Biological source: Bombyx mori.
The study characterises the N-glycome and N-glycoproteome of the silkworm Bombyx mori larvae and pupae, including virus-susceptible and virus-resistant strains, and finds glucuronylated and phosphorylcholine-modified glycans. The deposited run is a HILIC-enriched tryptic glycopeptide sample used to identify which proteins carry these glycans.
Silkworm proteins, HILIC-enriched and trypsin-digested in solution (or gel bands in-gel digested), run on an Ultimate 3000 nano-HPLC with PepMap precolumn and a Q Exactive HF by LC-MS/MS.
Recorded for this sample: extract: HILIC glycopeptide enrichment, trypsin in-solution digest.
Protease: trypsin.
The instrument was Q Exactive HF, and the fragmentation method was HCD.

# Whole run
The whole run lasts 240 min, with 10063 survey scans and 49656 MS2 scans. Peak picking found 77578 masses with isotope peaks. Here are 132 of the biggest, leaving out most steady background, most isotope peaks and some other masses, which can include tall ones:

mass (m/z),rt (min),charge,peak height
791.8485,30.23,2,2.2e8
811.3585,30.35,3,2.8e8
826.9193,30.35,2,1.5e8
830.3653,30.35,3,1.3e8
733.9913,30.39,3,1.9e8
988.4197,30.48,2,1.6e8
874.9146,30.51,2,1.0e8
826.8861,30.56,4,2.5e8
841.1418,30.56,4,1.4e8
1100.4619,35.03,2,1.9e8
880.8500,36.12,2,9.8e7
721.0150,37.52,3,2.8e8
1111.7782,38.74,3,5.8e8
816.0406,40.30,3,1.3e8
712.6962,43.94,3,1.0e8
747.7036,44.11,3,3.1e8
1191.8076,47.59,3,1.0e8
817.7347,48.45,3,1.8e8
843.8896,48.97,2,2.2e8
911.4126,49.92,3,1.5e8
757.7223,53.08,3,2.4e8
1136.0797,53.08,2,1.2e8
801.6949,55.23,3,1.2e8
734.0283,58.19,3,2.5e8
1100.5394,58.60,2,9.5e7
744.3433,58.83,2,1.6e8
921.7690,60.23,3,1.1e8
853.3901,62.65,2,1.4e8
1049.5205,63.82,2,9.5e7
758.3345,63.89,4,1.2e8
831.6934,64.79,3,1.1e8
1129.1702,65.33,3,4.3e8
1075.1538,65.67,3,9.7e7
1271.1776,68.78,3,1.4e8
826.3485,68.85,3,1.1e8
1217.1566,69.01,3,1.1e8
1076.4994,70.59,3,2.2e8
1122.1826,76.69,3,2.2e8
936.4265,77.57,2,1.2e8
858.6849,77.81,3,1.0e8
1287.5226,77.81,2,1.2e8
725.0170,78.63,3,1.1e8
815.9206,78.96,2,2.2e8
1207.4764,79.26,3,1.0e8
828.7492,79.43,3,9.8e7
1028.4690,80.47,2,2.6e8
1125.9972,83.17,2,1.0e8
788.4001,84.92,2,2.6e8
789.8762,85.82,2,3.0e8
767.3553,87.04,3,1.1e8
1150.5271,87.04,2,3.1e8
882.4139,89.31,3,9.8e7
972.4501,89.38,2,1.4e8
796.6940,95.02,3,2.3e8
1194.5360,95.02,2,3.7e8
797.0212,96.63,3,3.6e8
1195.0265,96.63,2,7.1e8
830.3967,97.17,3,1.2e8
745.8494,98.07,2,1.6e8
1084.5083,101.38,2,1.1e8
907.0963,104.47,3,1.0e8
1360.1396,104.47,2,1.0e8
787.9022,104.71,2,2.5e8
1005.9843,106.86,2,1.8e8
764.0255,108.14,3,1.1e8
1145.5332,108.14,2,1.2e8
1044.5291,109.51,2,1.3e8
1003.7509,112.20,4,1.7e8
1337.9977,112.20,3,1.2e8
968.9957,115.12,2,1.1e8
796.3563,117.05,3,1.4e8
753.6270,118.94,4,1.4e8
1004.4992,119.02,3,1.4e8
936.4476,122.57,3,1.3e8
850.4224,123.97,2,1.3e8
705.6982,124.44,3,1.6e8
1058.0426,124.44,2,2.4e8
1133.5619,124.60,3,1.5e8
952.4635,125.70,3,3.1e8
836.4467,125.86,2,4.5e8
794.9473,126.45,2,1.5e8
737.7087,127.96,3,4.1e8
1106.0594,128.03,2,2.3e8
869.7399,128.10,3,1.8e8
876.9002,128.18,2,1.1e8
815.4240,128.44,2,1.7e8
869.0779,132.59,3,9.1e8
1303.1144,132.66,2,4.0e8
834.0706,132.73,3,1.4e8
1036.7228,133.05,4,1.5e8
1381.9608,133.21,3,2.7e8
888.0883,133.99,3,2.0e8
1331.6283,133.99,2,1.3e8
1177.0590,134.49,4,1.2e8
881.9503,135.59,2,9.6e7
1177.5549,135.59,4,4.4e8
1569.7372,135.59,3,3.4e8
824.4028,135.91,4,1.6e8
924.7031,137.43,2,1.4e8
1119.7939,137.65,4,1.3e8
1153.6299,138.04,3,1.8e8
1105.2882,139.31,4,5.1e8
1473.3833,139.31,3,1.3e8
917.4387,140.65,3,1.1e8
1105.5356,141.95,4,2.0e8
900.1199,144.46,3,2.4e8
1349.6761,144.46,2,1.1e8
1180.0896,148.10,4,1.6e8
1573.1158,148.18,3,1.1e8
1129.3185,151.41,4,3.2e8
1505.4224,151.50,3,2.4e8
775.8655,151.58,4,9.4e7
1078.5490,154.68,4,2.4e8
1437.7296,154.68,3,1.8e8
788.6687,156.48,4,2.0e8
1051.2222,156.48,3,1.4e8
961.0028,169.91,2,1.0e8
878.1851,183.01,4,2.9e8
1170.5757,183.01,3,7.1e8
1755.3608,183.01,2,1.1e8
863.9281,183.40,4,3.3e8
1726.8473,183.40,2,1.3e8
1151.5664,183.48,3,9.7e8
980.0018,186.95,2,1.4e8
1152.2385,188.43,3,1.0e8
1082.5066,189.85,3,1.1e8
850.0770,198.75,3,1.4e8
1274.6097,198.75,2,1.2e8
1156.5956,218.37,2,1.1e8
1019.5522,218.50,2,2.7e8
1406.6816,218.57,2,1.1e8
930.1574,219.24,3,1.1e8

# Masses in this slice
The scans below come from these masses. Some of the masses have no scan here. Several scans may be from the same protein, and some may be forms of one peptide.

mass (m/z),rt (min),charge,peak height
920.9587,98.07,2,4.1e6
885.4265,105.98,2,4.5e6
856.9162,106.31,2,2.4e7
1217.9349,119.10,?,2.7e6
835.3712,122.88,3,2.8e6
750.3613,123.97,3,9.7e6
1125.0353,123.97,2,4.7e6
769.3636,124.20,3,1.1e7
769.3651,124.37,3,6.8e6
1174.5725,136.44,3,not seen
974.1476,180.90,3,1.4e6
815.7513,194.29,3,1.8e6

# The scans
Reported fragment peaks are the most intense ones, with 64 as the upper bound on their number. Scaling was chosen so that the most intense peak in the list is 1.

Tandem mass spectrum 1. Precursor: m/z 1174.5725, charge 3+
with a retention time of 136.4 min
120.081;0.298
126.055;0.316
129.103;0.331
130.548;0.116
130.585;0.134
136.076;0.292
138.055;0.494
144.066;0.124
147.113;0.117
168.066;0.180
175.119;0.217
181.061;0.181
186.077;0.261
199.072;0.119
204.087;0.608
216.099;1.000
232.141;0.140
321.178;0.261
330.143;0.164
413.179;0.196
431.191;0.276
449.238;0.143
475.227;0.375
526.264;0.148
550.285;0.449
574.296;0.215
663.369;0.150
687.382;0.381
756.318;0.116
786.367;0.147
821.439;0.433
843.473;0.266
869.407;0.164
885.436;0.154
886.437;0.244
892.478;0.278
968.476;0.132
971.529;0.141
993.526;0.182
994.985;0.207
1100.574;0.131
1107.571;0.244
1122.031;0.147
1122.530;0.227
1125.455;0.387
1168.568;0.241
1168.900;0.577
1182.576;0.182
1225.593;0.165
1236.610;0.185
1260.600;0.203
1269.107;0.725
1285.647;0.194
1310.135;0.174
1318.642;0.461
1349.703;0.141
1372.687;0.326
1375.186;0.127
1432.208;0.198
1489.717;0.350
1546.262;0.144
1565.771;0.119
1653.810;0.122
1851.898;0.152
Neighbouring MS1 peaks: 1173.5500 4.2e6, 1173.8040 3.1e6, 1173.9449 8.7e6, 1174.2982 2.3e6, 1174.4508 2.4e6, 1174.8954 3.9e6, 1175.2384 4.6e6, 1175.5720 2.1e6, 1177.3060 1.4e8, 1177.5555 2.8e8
Fragment matches: 147.113 = y1 | 321.178 = y3 | 449.238 = y4 | 550.285 = y5 | 663.369 = y6 | 821.439 = y8 | 892.478 = y9 | 993.526 = y10 | 1107.571 = y11 | 1236.610 = y12 | 1349.703 = y13 | 1565.771 = y15 | 1851.898 = y18 | 994.985 = y19^2+ | 1225.593 = y24^2+ | 1269.107 = y25^2+ | 1318.642 = y26^2+ | 1375.186 = y27^2+ | 1432.208 = y28^2+ | 1489.717 = y29^2+ | 1546.262 = y30^2+ | 1653.810 = y32^2+ | 216.099 = b2 | 330.143 = b3 | 431.191 = b4 | 886.437 = b8 | 129.103 = y1-H2O | 1260.600 = y25-NH3^2+ | 1310.135 = y26-NH3^2+ | 199.072 = b2-NH3 | 413.179 = b4-H2O | 526.264 = b5-H2O | 756.318 = b7-NH3 | 869.407 = b8-NH3 | 968.476 = b9-NH3 | 1168.568 = parent-H2O^3+ | 1168.900 = parent-NH3^3+
Peptide call: SQNTLDNLVSSSSTVHGTQSELENTAGTITQSSK [99%]
Source protein: Sec20 C-terminal domain-containing protein (A0A8R2AQ86)

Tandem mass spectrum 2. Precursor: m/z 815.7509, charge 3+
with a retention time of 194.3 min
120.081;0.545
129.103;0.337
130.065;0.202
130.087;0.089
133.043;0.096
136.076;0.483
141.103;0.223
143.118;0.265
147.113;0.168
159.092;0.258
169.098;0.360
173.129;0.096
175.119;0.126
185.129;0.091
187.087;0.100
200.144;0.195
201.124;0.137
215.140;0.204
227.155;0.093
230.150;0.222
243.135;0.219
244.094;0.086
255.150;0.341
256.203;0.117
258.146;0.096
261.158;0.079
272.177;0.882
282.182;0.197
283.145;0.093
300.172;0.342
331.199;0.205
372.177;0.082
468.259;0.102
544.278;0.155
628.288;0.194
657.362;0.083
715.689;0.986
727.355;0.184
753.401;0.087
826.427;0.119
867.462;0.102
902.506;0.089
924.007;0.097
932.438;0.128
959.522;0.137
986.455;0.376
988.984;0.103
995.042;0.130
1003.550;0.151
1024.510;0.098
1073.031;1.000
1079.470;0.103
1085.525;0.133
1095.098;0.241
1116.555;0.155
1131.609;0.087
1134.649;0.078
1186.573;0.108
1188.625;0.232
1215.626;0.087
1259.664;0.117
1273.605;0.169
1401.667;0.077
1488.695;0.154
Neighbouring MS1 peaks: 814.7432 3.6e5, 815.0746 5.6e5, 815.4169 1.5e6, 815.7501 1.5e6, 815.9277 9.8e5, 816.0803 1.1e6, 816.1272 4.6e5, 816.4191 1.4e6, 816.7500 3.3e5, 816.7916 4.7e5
Fragment matches: 147.113 = y1 | 331.199 = y3 | 628.288 = y5 | 727.355 = y6 | 826.427 = y7 | 986.455 = y8 | 1085.525 = y9 | 1186.573 = y10 | 1273.605 = y11 | 1401.667 = y12 | 1488.695 = y13 | 932.438 = y16^2+ | 988.984 = y17^2+ | 1024.510 = y18^2+ | 1073.031 = y19^2+ | 715.689 = y19^3+ | 300.172 = b2 | 468.259 = b4 | 129.103 = y1-H2O | 130.087 = y1-NH3 | 272.177 = a2 | 141.103 = int(PA-CO) | 169.098 = int(PA) | 173.129 = int(LS-CO) | 185.129 = int(AL) | 201.124 = int(LS) | 261.158 = int(LF) | 282.182 = int(LPA) | 544.278 = int(PALFD) | 657.362 = int(PALFDL) | 120.081 = imm F | 133.043 = imm C(cam) | 159.092 = imm W
Peptide call: WLPALFDLSQSTVC(cam)VVC(cam)HPSK with an M+1 precursor [99%]
Source protein: Presequence protease, mitochondrial (A0A8R2AIX7)

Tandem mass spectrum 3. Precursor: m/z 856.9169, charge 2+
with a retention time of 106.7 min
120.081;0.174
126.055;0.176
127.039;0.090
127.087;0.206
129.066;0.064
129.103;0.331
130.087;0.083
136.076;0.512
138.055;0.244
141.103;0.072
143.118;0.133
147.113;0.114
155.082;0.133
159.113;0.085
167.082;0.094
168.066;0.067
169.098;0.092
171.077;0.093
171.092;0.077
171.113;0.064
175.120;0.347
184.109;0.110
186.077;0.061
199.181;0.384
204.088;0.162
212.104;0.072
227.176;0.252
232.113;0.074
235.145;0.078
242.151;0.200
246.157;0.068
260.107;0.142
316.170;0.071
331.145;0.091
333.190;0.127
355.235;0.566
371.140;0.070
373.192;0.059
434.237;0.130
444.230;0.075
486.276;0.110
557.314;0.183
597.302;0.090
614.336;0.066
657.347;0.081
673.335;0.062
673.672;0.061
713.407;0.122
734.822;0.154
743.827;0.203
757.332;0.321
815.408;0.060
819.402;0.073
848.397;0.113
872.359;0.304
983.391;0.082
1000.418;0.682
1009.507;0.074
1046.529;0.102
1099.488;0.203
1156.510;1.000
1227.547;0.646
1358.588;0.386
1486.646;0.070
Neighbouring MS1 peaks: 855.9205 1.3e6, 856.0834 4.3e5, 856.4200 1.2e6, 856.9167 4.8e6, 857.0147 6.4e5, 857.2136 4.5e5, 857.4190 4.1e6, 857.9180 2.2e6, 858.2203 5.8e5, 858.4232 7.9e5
Fragment matches: 175.120 = y1 | 246.157 = y2 | 333.190 = y3 | 434.237 = y4 | 597.302 = y5 | 757.332 = y6 | 872.359 = y7 | 1000.418 = y8 | 1099.488 = y9 | 1156.510 = y10 | 1227.547 = y11 | 1358.588 = y12 | 1486.646 = y13 | 743.827 = y13^2+ | 227.176 = b2 | 355.235 = b3 | 486.276 = b4 | 557.314 = b5 | 614.336 = b6 | 713.407 = b7 | 983.391 = y8-NH3 | 734.822 = y13-H2O^2+ | 199.181 = a2 | 848.397 = parent-NH3^2+ | 129.066 = int(AG) | 232.113 = int(QM-CO) | 242.151 = int(LQ) | 260.107 = int(QM) | 331.145 = int(QMA) | 373.192 = int(LQM) | 444.230 = int(LQMA) | 136.076 = imm Y
Peptide call: LLQMAGVQDC(cam)YTSAR [99%]
Source protein: Small ribosomal subunit protein uS5 (RpS2, Q5UAP3)

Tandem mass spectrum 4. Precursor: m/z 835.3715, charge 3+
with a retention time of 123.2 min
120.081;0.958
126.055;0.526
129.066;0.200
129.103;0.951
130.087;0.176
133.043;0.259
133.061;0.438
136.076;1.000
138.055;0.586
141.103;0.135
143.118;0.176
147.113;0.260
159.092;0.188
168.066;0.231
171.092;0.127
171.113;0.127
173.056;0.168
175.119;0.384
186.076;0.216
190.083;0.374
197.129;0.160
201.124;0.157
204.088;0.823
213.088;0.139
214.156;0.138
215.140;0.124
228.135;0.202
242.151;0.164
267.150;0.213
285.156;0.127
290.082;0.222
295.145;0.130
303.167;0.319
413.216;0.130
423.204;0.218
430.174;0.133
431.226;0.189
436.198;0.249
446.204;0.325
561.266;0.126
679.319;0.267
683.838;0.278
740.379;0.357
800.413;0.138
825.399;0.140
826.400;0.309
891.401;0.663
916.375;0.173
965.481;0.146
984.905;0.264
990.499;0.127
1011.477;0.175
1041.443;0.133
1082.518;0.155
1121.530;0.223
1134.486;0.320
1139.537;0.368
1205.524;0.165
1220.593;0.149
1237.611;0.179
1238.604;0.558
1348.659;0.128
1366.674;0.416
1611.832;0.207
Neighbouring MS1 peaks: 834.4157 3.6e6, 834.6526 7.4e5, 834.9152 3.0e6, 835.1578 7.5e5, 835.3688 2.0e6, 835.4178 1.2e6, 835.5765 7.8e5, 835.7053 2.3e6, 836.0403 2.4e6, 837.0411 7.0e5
Fragment matches: 175.119 = y1 | 436.198 = y3 | 679.319 = y5 | 891.401 = y7 | 446.204 = y7^2+ | 1134.486 = y10 | 1205.524 = y11 | 916.375 = y16^2+ | 984.905 = y17^2+ | 1041.443 = y18^2+ | 295.145 = b2 | 423.204 = b3 | 1139.537 = b9 | 1121.530 = b9-H2O | 561.266 = b9-H2O^2+ | 267.150 = a2 | 120.081 = imm F | 133.043 = imm C(cam)
Peptide call: FFQLHSTFMC(cam)AGGEPDKDTC(cam)R [99%]
Source protein: Phenoloxidase-activating factor 2 (SPH1, Q8I9N4)

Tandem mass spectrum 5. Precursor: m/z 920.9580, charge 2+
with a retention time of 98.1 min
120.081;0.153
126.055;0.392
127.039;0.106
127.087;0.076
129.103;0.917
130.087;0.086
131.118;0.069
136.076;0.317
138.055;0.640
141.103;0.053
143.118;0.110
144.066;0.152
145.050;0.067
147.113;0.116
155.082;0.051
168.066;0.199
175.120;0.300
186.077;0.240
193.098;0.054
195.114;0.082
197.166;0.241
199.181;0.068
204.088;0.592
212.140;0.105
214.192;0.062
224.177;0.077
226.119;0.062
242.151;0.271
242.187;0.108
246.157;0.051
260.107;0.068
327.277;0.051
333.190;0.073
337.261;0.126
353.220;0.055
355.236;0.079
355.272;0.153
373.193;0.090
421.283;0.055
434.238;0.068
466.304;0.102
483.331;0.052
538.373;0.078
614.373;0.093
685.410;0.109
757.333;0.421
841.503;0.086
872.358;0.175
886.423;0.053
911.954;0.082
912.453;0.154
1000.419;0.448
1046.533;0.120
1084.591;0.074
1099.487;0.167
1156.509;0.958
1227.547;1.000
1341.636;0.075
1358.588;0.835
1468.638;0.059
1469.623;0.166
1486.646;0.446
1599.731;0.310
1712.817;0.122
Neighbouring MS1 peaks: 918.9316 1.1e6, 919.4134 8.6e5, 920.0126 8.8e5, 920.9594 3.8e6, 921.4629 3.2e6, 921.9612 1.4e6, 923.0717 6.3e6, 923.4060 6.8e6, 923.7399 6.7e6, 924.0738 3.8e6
Compared with scan 3, this peptide measures about 128.08 Da heavier. The peaks in common include scan 3's y6, y7, y8, y9, y10, y11, y12 and y13. Shifted by that mass: that scan's b4 to 614.373 (b5 here), b5 to 685.410 (b6 here), b7 to 841.503 (b8 here).
Fragment matches: 175.120 = y1 | 246.157 = y2 | 333.190 = y3 | 434.238 = y4 | 757.333 = y6 | 872.358 = y7 | 1000.419 = y8 | 1099.487 = y9 | 1156.509 = y10 | 1227.547 = y11 | 1358.588 = y12 | 1486.646 = y13 | 1599.731 = y14 | 1712.817 = y15 | 242.187 = b2 | 355.272 = b3 | 483.331 = b4 | 614.373 = b5 | 685.410 = b6 | 841.503 = b8 | 1084.591 = b10 | 1468.638 = y13-H2O | 1469.623 = y13-NH3 | 224.177 = b2-H2O | 337.261 = b3-H2O | 466.304 = b4-NH3 | 214.192 = a2 | 327.277 = a3 | 911.954 = parent-H2O^2+ | 912.453 = parent-NH3^2+ | 242.151 = int(LQ) | 260.107 = int(QM) | 355.236 = int(LLQ) | 373.193 = int(LQM) | 136.076 = imm Y
Peptide call: KLLQMAGVQDC(cam)YTSAR [99%]
Source protein: Small ribosomal subunit protein uS5 (RpS2, Q5UAP3)

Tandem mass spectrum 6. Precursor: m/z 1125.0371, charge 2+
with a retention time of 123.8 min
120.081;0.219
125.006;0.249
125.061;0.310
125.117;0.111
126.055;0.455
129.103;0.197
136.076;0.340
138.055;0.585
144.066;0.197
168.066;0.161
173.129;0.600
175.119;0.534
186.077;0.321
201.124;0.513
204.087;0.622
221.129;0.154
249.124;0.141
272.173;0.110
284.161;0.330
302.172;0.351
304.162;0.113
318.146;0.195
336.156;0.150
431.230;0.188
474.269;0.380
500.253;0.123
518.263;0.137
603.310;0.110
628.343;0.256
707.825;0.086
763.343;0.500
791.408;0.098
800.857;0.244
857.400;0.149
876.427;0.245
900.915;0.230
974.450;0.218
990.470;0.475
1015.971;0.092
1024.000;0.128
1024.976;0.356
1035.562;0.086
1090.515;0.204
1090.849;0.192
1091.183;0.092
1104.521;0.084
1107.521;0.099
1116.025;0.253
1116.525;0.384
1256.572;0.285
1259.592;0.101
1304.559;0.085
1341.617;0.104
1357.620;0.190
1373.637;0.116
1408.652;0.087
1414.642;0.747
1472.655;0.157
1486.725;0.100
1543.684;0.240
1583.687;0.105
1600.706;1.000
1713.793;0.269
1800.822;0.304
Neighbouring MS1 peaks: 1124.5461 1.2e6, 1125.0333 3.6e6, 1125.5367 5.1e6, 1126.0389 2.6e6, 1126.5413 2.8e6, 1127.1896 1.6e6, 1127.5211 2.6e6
Fragment matches: 175.119 = y1 | 304.162 = y2 | 474.269 = y4 | 603.310 = y5 | 763.343 = y6 | 876.427 = y7 | 990.470 = y8 | 1256.572 = y10 | 1357.620 = y11 | 1414.642 = y12 | 707.825 = y12^2+ | 1543.684 = y13 | 1600.706 = y14 | 800.857 = y14^2+ | 1713.793 = y15 | 857.400 = y15^2+ | 1800.822 = y16 | 900.915 = y16^2+ | 974.450 = y17^2+ | 1024.976 = y18^2+ | 201.124 = b2 | 302.172 = b3 | 1259.592 = b12 | 1373.637 = b13 | 1486.725 = b14 | 1583.687 = y14-NH3 | 1015.971 = y18-H2O^2+ | 284.161 = b3-H2O | 431.230 = b4-H2O | 518.263 = b5-H2O | 1104.521 = b11-H2O | 173.129 = a2 | 1116.025 = parent-H2O^2+ | 1116.525 = parent-NH3^2+ | 221.129 = int(TF-CO) | 249.124 = int(TF) | 318.146 = int(TFS-H2O) | 336.156 = int(TFS) | 120.081 = imm F
Peptide call: TVTFSLGEGTEHNIC(cam)EGIER [99%]
Source protein: peptidylprolyl isomerase (FKBP59 homologue, Q5CCL2)

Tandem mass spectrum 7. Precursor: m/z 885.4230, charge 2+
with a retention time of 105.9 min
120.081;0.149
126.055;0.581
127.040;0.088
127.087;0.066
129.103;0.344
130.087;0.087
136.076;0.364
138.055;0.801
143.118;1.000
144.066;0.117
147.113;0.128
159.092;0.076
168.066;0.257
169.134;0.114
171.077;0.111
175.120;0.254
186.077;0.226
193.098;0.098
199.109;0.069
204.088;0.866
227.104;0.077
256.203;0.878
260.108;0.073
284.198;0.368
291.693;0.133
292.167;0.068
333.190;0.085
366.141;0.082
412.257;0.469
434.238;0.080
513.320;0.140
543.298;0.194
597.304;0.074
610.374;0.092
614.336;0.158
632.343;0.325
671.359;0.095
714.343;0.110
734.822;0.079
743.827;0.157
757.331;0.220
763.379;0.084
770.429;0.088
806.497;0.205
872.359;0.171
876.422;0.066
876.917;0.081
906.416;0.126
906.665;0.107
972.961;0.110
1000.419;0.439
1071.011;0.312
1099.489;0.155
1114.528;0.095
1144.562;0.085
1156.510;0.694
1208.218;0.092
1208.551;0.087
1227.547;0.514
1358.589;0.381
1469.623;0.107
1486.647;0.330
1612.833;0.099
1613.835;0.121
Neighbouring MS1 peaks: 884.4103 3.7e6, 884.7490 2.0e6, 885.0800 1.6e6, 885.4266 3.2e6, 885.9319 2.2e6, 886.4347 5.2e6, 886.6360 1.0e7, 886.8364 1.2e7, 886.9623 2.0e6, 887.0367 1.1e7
Against scan 3, the neutral mass is about 57.01 Da heavier. Shared peaks include scan 3's y7, y8, y9, y10, y11, y12, y13 and y13^2+. Moved by the same mass: scan 3's b3 to 412.257, b4 to 543.298, b5 to 614.336, b6 to 671.359, b7 to 770.429.
Fragment matches: 175.120 = y1 | 333.190 = y3 | 434.238 = y4 | 597.304 = y5 | 757.331 = y6 | 872.359 = y7 | 1000.419 = y8 | 1099.489 = y9 | 1156.510 = y10 | 1227.547 = y11 | 1358.589 = y12 | 1486.647 = y13 | 743.827 = y13^2+ | 284.198 = b2 | 412.257 = b3 | 543.298 = b4 | 614.336 = b5 | 671.359 = b6 | 770.429 = b7 | 1469.623 = y13-NH3 | 734.822 = y13-H2O^2+ | 143.118 = a1 | 256.203 = a2 | 876.422 = parent-H2O^2+ | 876.917 = parent-NH3^2+ | 260.108 = int(QM) | 136.076 = imm Y
Peptide call: (cam)-LLQMAGVQDC(cam)YTSAR [65%]
Source protein: Small ribosomal subunit protein uS5 (RpS2, Q5UAP3), if the peptide is right

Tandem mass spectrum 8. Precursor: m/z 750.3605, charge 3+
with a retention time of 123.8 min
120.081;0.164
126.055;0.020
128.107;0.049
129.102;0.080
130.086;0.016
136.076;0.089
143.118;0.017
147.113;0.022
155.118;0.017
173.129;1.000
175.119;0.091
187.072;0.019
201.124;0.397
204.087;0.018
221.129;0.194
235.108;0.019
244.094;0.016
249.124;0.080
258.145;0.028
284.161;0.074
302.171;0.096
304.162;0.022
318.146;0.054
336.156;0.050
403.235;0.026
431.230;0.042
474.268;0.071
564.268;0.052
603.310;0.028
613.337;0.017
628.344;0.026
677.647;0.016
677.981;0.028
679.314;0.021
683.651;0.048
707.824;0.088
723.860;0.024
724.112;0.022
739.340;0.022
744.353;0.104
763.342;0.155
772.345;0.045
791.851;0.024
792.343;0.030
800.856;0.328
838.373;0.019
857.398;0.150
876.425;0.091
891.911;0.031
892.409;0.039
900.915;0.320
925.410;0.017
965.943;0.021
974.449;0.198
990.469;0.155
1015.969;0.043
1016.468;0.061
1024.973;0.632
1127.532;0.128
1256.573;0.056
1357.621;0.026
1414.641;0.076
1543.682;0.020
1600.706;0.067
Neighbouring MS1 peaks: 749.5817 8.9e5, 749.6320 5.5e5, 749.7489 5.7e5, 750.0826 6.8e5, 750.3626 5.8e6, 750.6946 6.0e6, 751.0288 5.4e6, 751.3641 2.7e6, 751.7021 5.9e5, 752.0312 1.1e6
Same neutral mass as scan 6, in a different charge state and at about the same time. Shared peaks include scan 6's y12^2+, y13, y14, y14^2+, y15^2+, y16^2+, y17^2+ and y18^2+.
Fragment matches: 175.119 = y1 | 304.162 = y2 | 474.268 = y4 | 603.310 = y5 | 763.342 = y6 | 876.425 = y7 | 990.469 = y8 | 1127.532 = y9 | 564.268 = y9^2+ | 1256.573 = y10 | 1357.621 = y11 | 679.314 = y11^2+ | 1414.641 = y12 | 707.824 = y12^2+ | 1543.682 = y13 | 772.345 = y13^2+ | 1600.706 = y14 | 800.856 = y14^2+ | 857.398 = y15^2+ | 900.915 = y16^2+ | 974.449 = y17^2+ | 1024.973 = y18^2+ | 683.651 = y18^3+ | 201.124 = b2 | 302.171 = b3 | 791.851 = y14-H2O^2+ | 792.343 = y14-NH3^2+ | 891.911 = y16-H2O^2+ | 892.409 = y16-NH3^2+ | 965.943 = y17-NH3^2+ | 1015.969 = y18-H2O^2+ | 1016.468 = y18-NH3^2+ | 284.161 = b3-H2O | 431.230 = b4-H2O | 173.129 = a2 | 744.353 = parent-H2O^3+ | 187.072 = int(GE) | 221.129 = int(TF-CO) | 235.108 = int(FS) | 244.094 = int(GEG) | 249.124 = int(TF) | 258.145 = int(SLG) | 318.146 = int(TFS-H2O) | 336.156 = int(TFS) | 120.081 = imm F
Peptide call: TVTFSLGEGTEHNIC(cam)EGIER [99%]
Source protein: peptidylprolyl isomerase (FKBP59 homologue, Q5CCL2)

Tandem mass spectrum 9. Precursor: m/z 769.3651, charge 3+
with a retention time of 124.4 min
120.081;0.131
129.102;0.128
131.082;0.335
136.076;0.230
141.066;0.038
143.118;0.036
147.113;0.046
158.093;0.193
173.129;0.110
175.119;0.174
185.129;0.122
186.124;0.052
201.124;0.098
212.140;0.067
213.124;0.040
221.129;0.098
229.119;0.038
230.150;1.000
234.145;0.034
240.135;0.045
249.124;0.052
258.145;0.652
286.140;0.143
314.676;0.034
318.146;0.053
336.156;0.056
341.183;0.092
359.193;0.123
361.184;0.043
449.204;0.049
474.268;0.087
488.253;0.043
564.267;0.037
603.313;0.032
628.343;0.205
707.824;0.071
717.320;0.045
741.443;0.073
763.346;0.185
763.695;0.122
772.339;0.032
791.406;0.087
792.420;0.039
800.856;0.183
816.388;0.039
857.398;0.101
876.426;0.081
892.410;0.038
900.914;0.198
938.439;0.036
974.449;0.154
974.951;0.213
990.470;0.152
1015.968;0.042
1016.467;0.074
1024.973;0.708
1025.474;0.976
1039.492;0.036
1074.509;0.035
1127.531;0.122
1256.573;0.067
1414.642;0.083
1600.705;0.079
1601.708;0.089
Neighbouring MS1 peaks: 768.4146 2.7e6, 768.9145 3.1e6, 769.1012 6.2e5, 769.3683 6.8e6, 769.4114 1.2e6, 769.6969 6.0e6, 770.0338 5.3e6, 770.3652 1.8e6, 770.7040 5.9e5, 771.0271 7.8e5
Against scan 8, the neutral mass is about 57.01 Da heavier. Recurring here: that scan's y12^2+, y13^2+, y14, y14^2+, y15^2+, y16^2+, y17^2+ and y18^2+. Shifted by that mass: scan 8's b2 to 258.145, b3 to 359.193.
Fragment matches: 175.119 = y1 | 474.268 = y4 | 603.313 = y5 | 763.346 = y6 | 876.426 = y7 | 990.470 = y8 | 1127.531 = y9 | 564.267 = y9^2+ | 1256.573 = y10 | 1414.642 = y12 | 707.824 = y12^2+ | 772.339 = y13^2+ | 1600.705 = y14 | 800.856 = y14^2+ | 857.398 = y15^2+ | 900.914 = y16^2+ | 974.449 = y17^2+ | 1024.973 = y18^2+ | 1074.509 = y19^2+ | 258.145 = b2 | 359.193 = b3 | 158.093 = y1-NH3 | 892.410 = y16-NH3^2+ | 1015.968 = y18-H2O^2+ | 1016.467 = y18-NH3^2+ | 240.135 = b2-H2O | 341.183 = b3-H2O | 488.253 = b4-H2O | 131.082 = a1 | 230.150 = a2 | 763.695 = parent-NH3^3+ | 173.129 = int(VT-CO) | 201.124 = int(VT) | 221.129 = int(TF-CO) | 249.124 = int(TF) | 318.146 = int(TFS-H2O) | 336.156 = int(TFS) | 120.081 = imm F | 974.951 = y17^2+ isotope | 1025.474 = y18^2+ isotope | 1601.708 = y14 isotope
Peptide call: (cam)-TVTFSLGEGTEHNIC(cam)EGIER [80%]
Source protein: peptidylprolyl isomerase (FKBP59 homologue, Q5CCL2), if the peptide is right

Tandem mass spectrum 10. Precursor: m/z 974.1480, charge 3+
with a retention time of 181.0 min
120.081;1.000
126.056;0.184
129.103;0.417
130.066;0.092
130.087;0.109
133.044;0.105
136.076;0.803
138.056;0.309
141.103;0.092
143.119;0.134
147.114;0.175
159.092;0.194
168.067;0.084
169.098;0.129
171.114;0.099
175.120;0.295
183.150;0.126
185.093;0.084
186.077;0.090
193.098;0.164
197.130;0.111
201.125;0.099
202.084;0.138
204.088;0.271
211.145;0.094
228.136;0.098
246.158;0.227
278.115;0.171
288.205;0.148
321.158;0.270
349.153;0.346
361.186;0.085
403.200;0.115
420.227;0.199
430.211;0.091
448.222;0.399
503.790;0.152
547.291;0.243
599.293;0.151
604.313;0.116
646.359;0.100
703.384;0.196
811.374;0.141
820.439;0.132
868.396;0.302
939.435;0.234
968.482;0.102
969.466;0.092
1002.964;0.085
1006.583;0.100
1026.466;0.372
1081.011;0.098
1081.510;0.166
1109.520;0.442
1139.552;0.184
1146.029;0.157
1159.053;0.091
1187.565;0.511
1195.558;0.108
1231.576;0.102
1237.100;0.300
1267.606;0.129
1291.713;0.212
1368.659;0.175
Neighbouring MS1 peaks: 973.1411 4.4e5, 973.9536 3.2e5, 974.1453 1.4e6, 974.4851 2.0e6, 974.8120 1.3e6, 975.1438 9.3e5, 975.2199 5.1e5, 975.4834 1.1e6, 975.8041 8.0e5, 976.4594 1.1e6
Fragment matches: 175.120 = y1 | 246.158 = y2 | 361.186 = y3 | 599.293 = y5 | 811.374 = y7 | 868.396 = y8 | 939.435 = y9 | 1026.466 = y10 | 1139.552 = y11 | 1267.606 = y12 | 1368.659 = y13 | 1002.964 = y18^2+ | 1081.011 = y20^2+ | 1109.520 = y21^2+ | 1159.053 = y22^2+ | 1187.565 = y23^2+ | 1237.100 = y24^2+ | 202.084 = b3 | 349.153 = b4 | 448.222 = b5 | 547.291 = b6 | 604.313 = b7 | 703.384 = b8 | 430.211 = b5-H2O | 321.158 = a4 | 420.227 = a5 | 201.125 = int(LS) | 120.081 = imm F | 133.044 = imm C(cam) | 1081.510 = y20^2+ isotope
Peptide call: SGGFVVGVGGVESC(cam)FLTQLSAGPDTHDAR [99%]
Source protein: Presequence protease, mitochondrial (A0A8R2AIX7)

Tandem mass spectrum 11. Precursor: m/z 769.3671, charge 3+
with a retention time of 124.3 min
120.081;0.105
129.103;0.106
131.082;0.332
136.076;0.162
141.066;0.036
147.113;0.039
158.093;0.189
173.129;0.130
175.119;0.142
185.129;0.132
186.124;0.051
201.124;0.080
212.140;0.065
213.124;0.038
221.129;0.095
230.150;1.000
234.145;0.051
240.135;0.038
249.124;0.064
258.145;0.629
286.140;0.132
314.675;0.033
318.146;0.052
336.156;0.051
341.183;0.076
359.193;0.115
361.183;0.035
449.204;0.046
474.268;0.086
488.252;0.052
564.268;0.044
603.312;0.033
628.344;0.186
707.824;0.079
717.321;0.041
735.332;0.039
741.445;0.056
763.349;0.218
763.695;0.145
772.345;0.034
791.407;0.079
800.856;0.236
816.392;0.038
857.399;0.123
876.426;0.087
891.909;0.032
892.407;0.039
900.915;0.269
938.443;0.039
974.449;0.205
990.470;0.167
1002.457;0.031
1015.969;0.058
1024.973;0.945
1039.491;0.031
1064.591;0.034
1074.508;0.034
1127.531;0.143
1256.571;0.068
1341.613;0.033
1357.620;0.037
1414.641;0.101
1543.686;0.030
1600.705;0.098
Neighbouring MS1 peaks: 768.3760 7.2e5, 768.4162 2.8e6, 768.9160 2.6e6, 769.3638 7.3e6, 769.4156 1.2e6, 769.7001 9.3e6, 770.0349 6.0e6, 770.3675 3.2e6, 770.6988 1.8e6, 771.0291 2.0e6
Relative to scan 8, the neutral mass is about 57.02 Da heavier. Shared peaks include that scan's y13, y13^2+, y14, y14^2+, y15^2+, y16^2+, y17^2+ and y18^2+. Shifted by that mass: scan 8's b2 to 258.145, b3 to 359.193.
Fragment matches: 175.119 = y1 | 474.268 = y4 | 603.312 = y5 | 763.349 = y6 | 876.426 = y7 | 990.470 = y8 | 1127.531 = y9 | 564.268 = y9^2+ | 1256.571 = y10 | 1357.620 = y11 | 1414.641 = y12 | 707.824 = y12^2+ | 1543.686 = y13 | 772.345 = y13^2+ | 1600.705 = y14 | 800.856 = y14^2+ | 857.399 = y15^2+ | 900.915 = y16^2+ | 974.449 = y17^2+ | 1024.973 = y18^2+ | 1074.508 = y19^2+ | 258.145 = b2 | 359.193 = b3 | 158.093 = y1-NH3 | 891.909 = y16-H2O^2+ | 892.407 = y16-NH3^2+ | 1015.969 = y18-H2O^2+ | 240.135 = b2-H2O | 341.183 = b3-H2O | 488.252 = b4-H2O | 131.082 = a1 | 230.150 = a2 | 763.695 = parent-NH3^3+ | 173.129 = int(VT-CO) | 201.124 = int(VT) | 221.129 = int(TF-CO) | 249.124 = int(TF) | 318.146 = int(TFS-H2O) | 336.156 = int(TFS) | 120.081 = imm F
Peptide call: (cam)-TVTFSLGEGTEHNIC(cam)EGIER [75%]
Source protein: peptidylprolyl isomerase (FKBP59 homologue, Q5CCL2), if the peptide is right

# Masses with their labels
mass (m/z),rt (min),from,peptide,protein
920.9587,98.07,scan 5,KLLQMAGVQDC(cam)YTSAR,RpS2
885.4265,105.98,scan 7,(cam)-LLQMAGVQDC(cam)YTSAR (uncertain),"RpS2, if the peptide is right"
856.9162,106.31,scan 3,LLQMAGVQDC(cam)YTSAR,RpS2
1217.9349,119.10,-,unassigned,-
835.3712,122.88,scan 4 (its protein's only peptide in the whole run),FFQLHSTFMC(cam)AGGEPDKDTC(cam)R,SPH1 (rests on one peptide)
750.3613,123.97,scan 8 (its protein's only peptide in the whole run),TVTFSLGEGTEHNIC(cam)EGIER,FKBP59 homologue (rests on one peptide)
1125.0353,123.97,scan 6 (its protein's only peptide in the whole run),TVTFSLGEGTEHNIC(cam)EGIER,FKBP59 homologue (rests on one peptide)
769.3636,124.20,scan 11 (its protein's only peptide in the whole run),(cam)-TVTFSLGEGTEHNIC(cam)EGIER (uncertain),"FKBP59 homologue, if the peptide is right (rests on one peptide)"
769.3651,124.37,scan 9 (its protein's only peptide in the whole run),(cam)-TVTFSLGEGTEHNIC(cam)EGIER (uncertain),"FKBP59 homologue, if the peptide is right (rests on one peptide)"
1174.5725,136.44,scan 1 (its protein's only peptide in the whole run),SQNTLDNLVSSSSTVHGTQSELENTAGTITQSSK,Sec20 C-terminal domain-containing protein (A0A8R2AQ86) (rests on one peptide)
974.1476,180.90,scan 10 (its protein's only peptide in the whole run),SGGFVVGVGGVESC(cam)FLTQLSAGPDTHDAR,"Presequence protease, mitochondrial (A0A8R2AIX7) (rests on one peptide)"
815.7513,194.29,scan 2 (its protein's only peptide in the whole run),WLPALFDLSQSTVC(cam)VVC(cam)HPSK with an M+1 precursor,"Presequence protease, mitochondrial (A0A8R2AIX7) (rests on one peptide)"

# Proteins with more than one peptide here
- Scans 2 and 10: 2 peptides of Presequence protease, mitochondrial (A0A8R2AIX7). These scans cover residues 789-817 and 955-975 of its 1003 residues.
- Scans 3 and 5: 2 peptides of Small ribosomal subunit protein uS5 (RpS2, Q5UAP3). These scans cover residues 202-217 of its 261 residues. Scan 7 may belong here too.